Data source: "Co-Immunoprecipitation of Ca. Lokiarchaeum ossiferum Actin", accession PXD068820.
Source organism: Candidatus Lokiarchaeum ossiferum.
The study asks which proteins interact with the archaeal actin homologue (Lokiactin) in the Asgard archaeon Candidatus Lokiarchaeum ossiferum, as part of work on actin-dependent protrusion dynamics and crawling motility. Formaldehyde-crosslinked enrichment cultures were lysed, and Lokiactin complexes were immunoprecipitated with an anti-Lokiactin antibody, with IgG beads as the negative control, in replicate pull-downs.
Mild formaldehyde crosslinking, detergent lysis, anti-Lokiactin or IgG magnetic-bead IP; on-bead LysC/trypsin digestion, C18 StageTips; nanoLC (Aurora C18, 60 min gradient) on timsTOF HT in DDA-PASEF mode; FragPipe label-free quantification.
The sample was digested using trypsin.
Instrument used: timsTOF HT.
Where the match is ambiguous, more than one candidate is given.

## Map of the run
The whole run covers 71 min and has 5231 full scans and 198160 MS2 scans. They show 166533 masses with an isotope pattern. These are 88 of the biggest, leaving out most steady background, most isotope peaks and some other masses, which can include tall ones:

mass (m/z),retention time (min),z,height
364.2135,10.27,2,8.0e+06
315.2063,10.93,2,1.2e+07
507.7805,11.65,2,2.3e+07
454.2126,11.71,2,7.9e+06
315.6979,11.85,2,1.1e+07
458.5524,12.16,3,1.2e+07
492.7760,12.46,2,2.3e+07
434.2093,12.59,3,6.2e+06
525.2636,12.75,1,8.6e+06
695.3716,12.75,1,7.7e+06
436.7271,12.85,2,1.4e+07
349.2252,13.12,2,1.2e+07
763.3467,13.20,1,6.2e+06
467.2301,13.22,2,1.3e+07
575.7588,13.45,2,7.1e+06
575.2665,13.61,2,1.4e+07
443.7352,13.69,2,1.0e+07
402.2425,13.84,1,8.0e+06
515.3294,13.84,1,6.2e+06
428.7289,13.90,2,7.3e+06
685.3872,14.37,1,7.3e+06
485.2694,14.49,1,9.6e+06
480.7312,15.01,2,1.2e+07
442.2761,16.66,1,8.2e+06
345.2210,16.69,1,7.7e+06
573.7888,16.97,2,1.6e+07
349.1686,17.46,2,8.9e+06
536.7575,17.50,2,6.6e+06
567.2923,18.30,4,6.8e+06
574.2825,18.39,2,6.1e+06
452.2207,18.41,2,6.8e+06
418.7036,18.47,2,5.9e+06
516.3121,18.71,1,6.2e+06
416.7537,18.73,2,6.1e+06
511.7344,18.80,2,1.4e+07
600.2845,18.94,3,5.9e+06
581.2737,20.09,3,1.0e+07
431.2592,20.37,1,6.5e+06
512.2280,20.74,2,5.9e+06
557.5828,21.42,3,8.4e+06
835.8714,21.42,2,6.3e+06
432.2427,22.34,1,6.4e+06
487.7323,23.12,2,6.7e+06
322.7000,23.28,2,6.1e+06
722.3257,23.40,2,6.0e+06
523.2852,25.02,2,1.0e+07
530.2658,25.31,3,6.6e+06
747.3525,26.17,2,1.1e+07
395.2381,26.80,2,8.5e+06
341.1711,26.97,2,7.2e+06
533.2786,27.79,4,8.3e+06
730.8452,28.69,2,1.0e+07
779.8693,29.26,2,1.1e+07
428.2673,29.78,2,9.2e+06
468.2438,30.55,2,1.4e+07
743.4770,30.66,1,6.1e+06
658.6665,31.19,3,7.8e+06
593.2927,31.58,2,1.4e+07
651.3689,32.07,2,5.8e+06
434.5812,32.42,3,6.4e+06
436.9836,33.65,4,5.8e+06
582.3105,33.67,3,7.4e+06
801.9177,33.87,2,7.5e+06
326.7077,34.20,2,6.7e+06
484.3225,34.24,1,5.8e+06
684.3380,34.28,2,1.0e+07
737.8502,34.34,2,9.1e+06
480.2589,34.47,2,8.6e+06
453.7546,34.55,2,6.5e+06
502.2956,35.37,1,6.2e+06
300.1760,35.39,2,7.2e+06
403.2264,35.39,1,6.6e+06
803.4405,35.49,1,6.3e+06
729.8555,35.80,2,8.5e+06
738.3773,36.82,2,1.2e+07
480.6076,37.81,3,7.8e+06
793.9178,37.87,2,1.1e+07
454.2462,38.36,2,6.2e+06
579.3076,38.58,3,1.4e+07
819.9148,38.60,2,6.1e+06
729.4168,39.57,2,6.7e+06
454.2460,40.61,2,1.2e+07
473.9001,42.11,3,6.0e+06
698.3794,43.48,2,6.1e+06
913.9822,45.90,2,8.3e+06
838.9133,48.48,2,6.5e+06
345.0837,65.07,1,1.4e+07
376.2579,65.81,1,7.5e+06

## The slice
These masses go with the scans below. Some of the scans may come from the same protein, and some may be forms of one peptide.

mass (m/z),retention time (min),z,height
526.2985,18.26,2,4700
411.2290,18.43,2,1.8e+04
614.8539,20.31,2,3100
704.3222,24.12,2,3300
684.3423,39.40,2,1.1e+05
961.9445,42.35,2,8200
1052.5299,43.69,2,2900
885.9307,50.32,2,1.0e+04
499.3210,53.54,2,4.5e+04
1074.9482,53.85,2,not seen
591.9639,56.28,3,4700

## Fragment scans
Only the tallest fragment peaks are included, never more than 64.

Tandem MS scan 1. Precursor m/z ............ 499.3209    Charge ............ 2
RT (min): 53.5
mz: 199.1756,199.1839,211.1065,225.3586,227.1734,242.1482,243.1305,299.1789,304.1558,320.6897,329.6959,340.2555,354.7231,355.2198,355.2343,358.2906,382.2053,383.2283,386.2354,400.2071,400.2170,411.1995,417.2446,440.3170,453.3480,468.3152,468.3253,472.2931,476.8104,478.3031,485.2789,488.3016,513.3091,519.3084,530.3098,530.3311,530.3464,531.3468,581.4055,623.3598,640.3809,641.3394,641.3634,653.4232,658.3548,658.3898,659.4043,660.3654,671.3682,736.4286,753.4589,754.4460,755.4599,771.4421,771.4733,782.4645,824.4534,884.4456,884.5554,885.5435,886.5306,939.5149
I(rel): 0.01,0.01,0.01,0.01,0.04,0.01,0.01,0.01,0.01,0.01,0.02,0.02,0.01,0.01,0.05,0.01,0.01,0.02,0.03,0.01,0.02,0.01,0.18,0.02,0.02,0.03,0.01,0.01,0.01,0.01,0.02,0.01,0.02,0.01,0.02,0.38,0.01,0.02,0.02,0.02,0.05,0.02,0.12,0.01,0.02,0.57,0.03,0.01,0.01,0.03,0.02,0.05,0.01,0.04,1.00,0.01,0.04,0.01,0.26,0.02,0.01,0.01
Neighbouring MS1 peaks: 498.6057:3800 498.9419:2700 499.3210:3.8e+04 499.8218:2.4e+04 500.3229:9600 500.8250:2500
What each peak is: 304.1558 y2 | 417.2446 y3 | 530.3311 y4 | 658.3898 y5 | 329.6959 y5 2+ | 771.4733 y6 | 386.2354 y6 2+ | 884.5554 y7 | 227.1734 b2 | 340.2555 b3 | 468.3152 b4 | 581.4055 b5 | 400.2170 y3-NH3 | 513.3091 y4-NH3 | 640.3809 y5-H2O | 641.3634 y5-NH3 | 320.6897 y5-H2O 2+ | 753.4589 y6-H2O | 754.4460 y6-NH3 | 199.1839 a2 | 242.1482 int(LQ) | 355.2343 int(LLQ)
Rank 1: LLLQILER (high)
Protein: CpXC domain-containing protein (NEF87_001368, A0ABY6HNJ2)

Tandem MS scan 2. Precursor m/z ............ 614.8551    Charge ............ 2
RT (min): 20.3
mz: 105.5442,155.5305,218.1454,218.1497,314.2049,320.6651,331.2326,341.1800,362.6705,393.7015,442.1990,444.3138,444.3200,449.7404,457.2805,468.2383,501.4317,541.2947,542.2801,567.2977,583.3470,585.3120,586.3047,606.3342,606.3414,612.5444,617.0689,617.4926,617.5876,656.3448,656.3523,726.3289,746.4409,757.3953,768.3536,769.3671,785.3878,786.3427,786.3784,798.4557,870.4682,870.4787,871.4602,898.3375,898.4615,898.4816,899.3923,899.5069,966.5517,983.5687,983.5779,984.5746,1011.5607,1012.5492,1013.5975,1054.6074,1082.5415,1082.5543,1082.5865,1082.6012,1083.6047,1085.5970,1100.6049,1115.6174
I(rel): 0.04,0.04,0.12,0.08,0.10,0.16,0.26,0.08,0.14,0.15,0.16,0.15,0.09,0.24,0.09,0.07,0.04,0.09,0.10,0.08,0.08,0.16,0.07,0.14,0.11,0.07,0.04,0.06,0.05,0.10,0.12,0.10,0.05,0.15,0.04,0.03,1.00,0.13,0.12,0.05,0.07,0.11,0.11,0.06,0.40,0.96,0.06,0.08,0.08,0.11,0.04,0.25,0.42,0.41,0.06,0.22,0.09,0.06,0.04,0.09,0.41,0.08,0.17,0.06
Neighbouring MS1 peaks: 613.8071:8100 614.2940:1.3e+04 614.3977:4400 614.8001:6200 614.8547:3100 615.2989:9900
What each peak is: 218.1497 y2 | 331.2326 y3 | 444.3200 y4 | 585.3120 b5 | 656.3448 b6 | 785.3878 b7 | 898.4816 b8 | 449.7404 b8 2+ | 1011.5607 b9 | 1082.6012 b10 | 314.2049 y3-NH3 | 983.5687 y9-H2O | 1054.6074 y10-H2O | 567.2977 b5-H2O | 768.3536 b7-NH3 | 757.3953 a7 | 870.4787 a8 | 606.3414 precursor-NH3 2+
Rank 1: RAQQTAEIIAK (medium)
Protein: Phosphohistidine phosphatase SixA (NEF87_001947, A0ABY6HQ90), if the peptide is right

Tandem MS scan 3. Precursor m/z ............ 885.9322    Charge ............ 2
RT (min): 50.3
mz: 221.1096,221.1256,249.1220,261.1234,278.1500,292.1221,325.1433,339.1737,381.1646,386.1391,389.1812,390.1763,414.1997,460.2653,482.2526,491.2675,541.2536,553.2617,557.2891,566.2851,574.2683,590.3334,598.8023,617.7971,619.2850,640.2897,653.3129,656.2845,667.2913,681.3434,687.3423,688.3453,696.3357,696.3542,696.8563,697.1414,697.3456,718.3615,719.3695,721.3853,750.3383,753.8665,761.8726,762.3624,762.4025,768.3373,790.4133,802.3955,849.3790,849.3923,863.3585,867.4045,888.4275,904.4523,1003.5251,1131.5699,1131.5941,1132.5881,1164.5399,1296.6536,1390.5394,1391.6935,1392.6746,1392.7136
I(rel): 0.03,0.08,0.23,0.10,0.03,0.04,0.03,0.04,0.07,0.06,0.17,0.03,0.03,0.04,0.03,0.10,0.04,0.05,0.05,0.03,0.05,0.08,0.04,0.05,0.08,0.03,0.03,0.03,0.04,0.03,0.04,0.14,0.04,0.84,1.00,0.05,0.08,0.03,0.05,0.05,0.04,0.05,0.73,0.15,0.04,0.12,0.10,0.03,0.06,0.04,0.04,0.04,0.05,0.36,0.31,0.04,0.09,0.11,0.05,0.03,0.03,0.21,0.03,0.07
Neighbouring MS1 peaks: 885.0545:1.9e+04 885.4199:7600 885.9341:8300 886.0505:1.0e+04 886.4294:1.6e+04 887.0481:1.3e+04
What each peak is: 491.2675 y5 | 590.3334 y6 | 719.3695 y7 | 790.4133 y8 | 904.4523 y9 | 1003.5251 y10 | 1131.5941 y11 | 566.2851 y11 2+ | 1391.6935 y13 | 696.3542 y13 2+ | 761.8726 y14 2+ | 249.1220 b2 | 640.2897 b5 | 768.3373 b6 | 867.4045 b7 | 557.2891 y11-H2O 2+ | 687.3423 y13-H2O 2+ | 750.3383 b6-H2O | 849.3923 b7-H2O | 221.1256 a2 | 261.1234 int(PY) | 389.1812 int(PYQ) | 414.1997 int(VNAE) | 696.8563 y13 2+ isotope | 1132.5881 y11 isotope
Rank 1: TFMPYQVNAEVMAAAK (high)
Protein: Ornithine carbamoyltransferase (NEF87_004675, A0ABY6HXZ8)

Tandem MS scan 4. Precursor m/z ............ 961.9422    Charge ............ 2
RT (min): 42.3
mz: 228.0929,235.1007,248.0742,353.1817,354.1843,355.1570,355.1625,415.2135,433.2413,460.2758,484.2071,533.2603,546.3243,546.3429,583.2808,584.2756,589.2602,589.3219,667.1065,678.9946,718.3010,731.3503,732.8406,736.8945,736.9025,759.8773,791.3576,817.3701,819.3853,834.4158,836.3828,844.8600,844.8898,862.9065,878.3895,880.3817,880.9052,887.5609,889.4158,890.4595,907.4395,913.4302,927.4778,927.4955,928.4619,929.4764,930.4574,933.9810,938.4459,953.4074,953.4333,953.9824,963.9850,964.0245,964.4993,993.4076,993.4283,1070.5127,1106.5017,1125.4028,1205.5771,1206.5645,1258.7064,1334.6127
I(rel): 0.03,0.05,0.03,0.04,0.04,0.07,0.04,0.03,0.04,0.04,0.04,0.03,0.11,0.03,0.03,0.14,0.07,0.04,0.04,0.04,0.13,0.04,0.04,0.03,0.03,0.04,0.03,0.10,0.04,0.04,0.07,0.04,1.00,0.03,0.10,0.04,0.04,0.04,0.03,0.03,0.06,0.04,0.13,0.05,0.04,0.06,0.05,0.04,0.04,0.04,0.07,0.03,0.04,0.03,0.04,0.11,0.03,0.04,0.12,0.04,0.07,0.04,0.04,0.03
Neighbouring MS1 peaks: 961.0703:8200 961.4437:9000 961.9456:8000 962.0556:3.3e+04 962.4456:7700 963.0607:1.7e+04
What each peak is: 460.2758 y4 | 589.3219 y5 | 878.3895 y7 | 993.4283 y8 | 1106.5017 y9 | 1205.5771 y10 | 1334.6127 y11 | 844.8898 y14 2+ | 589.2602 b5 | 718.3010 b6 | 817.3701 b7 | 930.4574 b8 | 836.3828 y14-NH3 2+ | 913.4302 b8-NH3 | 953.4333 precursor-NH3 2+ | 355.1625 int(PEQ)
Rank 1: YAPEQEVIDEC(+57.02)EEIAK (high)
Protein: Ornithine carbamoyltransferase (NEF87_004675, A0ABY6HXZ8)

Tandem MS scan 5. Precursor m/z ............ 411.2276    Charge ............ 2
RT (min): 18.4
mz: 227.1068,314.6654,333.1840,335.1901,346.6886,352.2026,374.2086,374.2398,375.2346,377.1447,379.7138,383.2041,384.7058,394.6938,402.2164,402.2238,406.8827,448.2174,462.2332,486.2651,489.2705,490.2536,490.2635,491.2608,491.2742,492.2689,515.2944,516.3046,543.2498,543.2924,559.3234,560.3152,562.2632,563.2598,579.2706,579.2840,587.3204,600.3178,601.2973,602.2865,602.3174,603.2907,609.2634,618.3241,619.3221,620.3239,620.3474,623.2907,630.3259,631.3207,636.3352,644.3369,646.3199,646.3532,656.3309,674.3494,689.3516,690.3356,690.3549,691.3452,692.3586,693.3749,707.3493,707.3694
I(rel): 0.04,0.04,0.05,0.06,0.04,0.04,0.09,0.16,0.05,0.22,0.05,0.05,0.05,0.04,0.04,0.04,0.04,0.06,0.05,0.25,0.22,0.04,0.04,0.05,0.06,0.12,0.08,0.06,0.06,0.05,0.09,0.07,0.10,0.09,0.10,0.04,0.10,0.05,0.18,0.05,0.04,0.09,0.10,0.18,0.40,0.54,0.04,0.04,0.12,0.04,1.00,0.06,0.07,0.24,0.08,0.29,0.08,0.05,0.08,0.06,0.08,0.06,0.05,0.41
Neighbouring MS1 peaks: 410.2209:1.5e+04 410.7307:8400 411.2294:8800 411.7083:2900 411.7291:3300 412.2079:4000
What each peak is: 374.2398 y3 | 489.2705 y4 | 636.3352 y5 | 448.2174 b4 | 562.2632 b5 | 618.3241 y5-H2O | 374.2086 y6-NH3 2+ | 402.2238 precursor-H2O 2+ | 377.1447 int(FDN)
Rank 1: GKFDNLK (medium)
Protein: Ornithine carbamoyltransferase (NEF87_004675, A0ABY6HXZ8), if the peptide is right

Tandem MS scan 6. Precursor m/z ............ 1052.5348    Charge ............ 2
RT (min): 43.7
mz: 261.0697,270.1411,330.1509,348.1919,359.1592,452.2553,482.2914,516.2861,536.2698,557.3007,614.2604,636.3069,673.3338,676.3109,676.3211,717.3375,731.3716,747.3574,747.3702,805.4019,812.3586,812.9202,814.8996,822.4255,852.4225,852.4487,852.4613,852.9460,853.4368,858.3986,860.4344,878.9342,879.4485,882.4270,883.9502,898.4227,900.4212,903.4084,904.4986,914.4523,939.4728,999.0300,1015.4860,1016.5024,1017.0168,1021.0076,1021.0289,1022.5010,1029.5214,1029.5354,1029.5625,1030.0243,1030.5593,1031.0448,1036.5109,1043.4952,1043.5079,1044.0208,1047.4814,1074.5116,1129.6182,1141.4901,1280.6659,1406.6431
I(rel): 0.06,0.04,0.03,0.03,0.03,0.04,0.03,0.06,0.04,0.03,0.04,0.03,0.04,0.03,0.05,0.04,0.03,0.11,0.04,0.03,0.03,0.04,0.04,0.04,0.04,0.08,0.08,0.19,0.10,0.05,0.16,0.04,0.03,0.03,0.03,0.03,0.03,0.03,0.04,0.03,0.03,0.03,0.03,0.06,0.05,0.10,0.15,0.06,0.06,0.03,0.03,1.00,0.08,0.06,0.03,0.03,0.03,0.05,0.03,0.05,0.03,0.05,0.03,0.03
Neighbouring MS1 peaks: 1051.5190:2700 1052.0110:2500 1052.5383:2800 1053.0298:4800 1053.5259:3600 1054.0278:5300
What each peak is: 516.2861 y5 | 676.3211 y6 | 747.3574 y7 | 860.4344 y8 | 1030.5593 y10 | 1129.6182 y11 | 878.9342 y17 2+ | 914.4523 y18 2+ | 348.1919 b3 | 673.3338 b6 | 1074.5116 b10 | 812.9202 y16-H2O 2+ | 1043.5079 precursor-H2O 2+ | 1044.0208 precursor-NH3 2+
Rank 1: YLANPNSSQVGILAC(+57.02)GVQGR (fairly high)
Protein: Alanine dehydrogenase (NEF87_000649, A0ABY6HLI1)

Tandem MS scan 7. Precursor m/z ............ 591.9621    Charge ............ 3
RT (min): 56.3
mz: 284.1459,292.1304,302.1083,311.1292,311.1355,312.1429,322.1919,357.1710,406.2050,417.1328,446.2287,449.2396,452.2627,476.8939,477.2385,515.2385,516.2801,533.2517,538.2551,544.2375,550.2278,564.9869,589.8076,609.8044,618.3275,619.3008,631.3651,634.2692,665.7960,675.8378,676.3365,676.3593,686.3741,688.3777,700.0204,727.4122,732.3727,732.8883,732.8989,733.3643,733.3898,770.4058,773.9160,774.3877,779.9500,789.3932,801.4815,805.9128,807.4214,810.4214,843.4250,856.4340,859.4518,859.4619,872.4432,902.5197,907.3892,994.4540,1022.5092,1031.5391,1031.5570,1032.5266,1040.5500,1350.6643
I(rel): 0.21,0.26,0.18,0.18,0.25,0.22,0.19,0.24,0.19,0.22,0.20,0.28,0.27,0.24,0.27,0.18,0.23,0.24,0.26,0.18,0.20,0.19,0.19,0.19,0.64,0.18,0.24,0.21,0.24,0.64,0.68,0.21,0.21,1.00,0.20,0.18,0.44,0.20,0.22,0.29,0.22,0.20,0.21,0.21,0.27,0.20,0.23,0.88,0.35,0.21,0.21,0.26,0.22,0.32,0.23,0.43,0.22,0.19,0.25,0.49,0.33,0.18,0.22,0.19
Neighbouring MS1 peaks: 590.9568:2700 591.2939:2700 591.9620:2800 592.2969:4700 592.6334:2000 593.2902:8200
What each peak is: 631.3651 y5 | 688.3777 y6 | 902.5197 y8 | 1031.5570 y9 | 516.2801 y9 2+ | 589.8076 y10 2+ | 618.3275 y11 2+ | 1350.6643 y12 | 675.8378 y12 2+ | 732.3727 y13 2+ | 805.9128 y14 2+ | 311.1355 b2 | 609.8044 y11-NH3 2+ | 406.2050 b3-H2O | 676.3365 y12 2+ isotope
Rank 1: YFLDGFETIGHIYAK (high)
Protein: DUF4332 domain-containing protein (NEF87_001401, A0ABY6HNM9)

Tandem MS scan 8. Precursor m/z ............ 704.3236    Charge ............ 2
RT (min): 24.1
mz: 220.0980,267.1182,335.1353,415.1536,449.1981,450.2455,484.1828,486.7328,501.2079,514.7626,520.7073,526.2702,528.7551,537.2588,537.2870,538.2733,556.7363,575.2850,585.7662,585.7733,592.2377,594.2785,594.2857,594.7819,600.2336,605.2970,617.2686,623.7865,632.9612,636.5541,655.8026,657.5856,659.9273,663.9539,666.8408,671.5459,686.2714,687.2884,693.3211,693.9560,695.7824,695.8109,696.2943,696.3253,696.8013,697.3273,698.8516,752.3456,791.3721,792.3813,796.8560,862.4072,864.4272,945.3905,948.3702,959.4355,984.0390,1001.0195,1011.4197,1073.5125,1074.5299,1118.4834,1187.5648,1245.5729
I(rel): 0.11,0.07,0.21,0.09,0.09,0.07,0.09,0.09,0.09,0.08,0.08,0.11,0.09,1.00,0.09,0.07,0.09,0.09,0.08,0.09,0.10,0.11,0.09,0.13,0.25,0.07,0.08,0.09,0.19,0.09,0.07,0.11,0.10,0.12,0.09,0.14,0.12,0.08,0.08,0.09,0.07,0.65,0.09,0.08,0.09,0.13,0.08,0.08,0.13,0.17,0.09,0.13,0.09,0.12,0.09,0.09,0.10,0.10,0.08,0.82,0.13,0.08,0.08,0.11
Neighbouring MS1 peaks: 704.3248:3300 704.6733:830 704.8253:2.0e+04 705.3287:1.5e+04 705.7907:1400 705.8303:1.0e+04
What each peak is: 791.3721 y7 | 862.4072 y8 | 1073.5125 y10 | 537.2588 y10 2+ | 1187.5648 y11 | 594.2785 y11 2+ | 335.1353 b3 | 617.2686 b6 | 948.3702 b9 | 959.4355 y9-NH3 | 585.7662 y11-NH3 2+ | 695.8109 precursor-NH3 2+ | 594.7819 y11 2+ isotope
Rank 1: YGNPNASDEDVVK (fairly high)
Protein: Vitamin B12 import ATP-binding protein BtuD (NEF87_001788, A0ABY6HPR3)

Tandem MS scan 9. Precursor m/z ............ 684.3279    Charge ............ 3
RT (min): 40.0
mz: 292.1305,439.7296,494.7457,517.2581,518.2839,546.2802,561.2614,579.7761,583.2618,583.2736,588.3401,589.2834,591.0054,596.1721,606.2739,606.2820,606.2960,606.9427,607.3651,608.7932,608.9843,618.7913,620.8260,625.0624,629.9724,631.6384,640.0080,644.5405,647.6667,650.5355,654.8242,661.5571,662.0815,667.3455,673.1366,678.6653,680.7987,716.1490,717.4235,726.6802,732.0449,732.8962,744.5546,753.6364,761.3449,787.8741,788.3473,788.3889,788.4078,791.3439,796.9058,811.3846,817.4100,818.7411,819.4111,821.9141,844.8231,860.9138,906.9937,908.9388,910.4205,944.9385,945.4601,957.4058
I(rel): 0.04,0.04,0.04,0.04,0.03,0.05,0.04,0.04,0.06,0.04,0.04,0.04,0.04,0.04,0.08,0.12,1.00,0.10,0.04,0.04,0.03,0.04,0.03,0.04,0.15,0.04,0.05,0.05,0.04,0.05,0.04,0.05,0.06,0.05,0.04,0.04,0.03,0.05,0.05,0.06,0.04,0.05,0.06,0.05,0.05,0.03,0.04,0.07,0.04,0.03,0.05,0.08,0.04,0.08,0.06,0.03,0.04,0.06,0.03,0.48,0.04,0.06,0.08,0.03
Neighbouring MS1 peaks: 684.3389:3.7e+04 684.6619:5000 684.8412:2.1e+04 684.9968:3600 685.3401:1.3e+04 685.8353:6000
What each peak is: 717.4235 y6 | 561.2614 y9 2+ | 667.3455 y11 2+ | 908.9388 y15 2+ | 606.2960 y15 3+ | 629.9724 y16 3+ | 494.7457 y8-H2O 2+ | 608.7932 y10-H2O 2+
Rank 1: YAPEQEVIDEC(+57.02)EEIAKK (fairly high)
Protein: Ornithine carbamoyltransferase (NEF87_004675, A0ABY6HXZ8)

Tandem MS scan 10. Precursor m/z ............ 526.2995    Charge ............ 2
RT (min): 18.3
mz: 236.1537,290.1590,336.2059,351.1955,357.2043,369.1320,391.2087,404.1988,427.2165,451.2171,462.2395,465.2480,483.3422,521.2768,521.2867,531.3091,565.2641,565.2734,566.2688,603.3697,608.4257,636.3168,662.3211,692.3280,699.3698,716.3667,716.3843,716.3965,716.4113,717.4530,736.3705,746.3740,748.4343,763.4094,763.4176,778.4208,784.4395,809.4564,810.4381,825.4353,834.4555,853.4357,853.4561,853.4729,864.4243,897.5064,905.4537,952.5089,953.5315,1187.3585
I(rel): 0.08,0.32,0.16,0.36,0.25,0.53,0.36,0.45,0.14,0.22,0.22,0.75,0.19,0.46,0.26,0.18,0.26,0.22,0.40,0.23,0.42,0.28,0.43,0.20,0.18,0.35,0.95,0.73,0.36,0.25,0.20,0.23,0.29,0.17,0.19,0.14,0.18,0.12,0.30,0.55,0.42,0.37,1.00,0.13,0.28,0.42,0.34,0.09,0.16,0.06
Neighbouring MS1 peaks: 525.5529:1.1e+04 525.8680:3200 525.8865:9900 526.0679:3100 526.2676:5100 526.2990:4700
What each peak is: 531.3091 y5 | 716.3965 y7 | 853.4561 y8 | 952.5089 y9 | 336.2059 b3 | 521.2867 b5 | 763.4094 b7 | 834.4555 b8 | 699.3698 y7-NH3 | 746.3740 b7-NH3
Rank 1: VVHNALEAAK (high)
Protein: Ornithine carbamoyltransferase (NEF87_004675, A0ABY6HXZ8)

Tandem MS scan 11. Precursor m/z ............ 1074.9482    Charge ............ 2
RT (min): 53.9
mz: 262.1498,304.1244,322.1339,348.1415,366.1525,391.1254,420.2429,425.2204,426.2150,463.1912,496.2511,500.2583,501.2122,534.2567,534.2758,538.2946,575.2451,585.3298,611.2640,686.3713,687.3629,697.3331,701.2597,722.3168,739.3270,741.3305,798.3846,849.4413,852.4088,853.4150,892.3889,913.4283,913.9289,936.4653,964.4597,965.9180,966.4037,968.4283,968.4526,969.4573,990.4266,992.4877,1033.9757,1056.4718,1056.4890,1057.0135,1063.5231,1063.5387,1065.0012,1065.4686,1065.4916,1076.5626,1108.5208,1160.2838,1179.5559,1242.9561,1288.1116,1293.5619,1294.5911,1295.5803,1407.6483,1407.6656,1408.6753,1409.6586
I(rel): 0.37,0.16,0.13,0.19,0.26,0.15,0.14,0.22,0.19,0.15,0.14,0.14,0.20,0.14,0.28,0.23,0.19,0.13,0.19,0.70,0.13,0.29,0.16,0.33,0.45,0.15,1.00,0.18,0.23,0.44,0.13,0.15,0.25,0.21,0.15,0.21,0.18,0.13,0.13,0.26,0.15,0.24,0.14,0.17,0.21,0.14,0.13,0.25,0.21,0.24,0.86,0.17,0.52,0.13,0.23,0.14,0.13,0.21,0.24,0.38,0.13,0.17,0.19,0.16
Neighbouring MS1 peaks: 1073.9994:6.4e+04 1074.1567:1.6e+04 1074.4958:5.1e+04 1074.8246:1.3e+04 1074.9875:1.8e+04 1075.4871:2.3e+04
What each peak is: 534.2758 y4 | 697.3331 y5 | 798.3846 y6 | 892.3889 y14 2+ | 965.9180 y15 2+ | 366.1525 b3 | 701.2597 b6 | 1108.5208 y9-NH3 | 348.1415 b3-H2O
Rank 1: MSFYGDC(+57.02)YNNVTYDLMR (fairly high)
Protein: Ornithine carbamoyltransferase (NEF87_004675, A0ABY6HXZ8)

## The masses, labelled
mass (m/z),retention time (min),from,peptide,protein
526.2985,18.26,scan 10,VVHNALEAAK,Ornithine carbamoyltransferase (A0ABY6HXZ8)
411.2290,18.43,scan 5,GKFDNLK (uncertain),"Ornithine carbamoyltransferase (A0ABY6HXZ8), if the peptide is right"
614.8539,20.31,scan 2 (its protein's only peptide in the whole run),RAQQTAEIIAK (uncertain),"Phosphohistidine phosphatase SixA (A0ABY6HQ90), if the peptide is right (rests on one peptide)"
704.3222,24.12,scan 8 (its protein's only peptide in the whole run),YGNPNASDEDVVK,Vitamin B12 import ATP-binding protein BtuD (A0ABY6HPR3) (rests on one peptide)
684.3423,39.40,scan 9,YAPEQEVIDEC(+57.02)EEIAKK,Ornithine carbamoyltransferase (A0ABY6HXZ8)
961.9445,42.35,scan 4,YAPEQEVIDEC(+57.02)EEIAK,Ornithine carbamoyltransferase (A0ABY6HXZ8)
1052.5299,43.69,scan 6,YLANPNSSQVGILAC(+57.02)GVQGR,Alanine dehydrogenase (A0ABY6HLI1)
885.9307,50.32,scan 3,TFMPYQVNAEVMAAAK,Ornithine carbamoyltransferase (A0ABY6HXZ8)
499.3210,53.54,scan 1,LLLQILER,CpXC domain-containing protein (A0ABY6HNJ2)
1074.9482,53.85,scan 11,MSFYGDC(+57.02)YNNVTYDLMR,Ornithine carbamoyltransferase (A0ABY6HXZ8)
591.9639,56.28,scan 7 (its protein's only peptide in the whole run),YFLDGFETIGHIYAK,DUF4332 domain-containing protein (A0ABY6HNM9) (rests on one peptide)

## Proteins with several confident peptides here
- Scans 3, 4, 9, 10 and 11: 5 peptides of Ornithine carbamoyltransferase (NEF87_004675, A0ABY6HXZ8). These scans cover residues 154-170, 189-205, 212-221 and 247-262 of its 314 residues. Scan 5 may belong here too.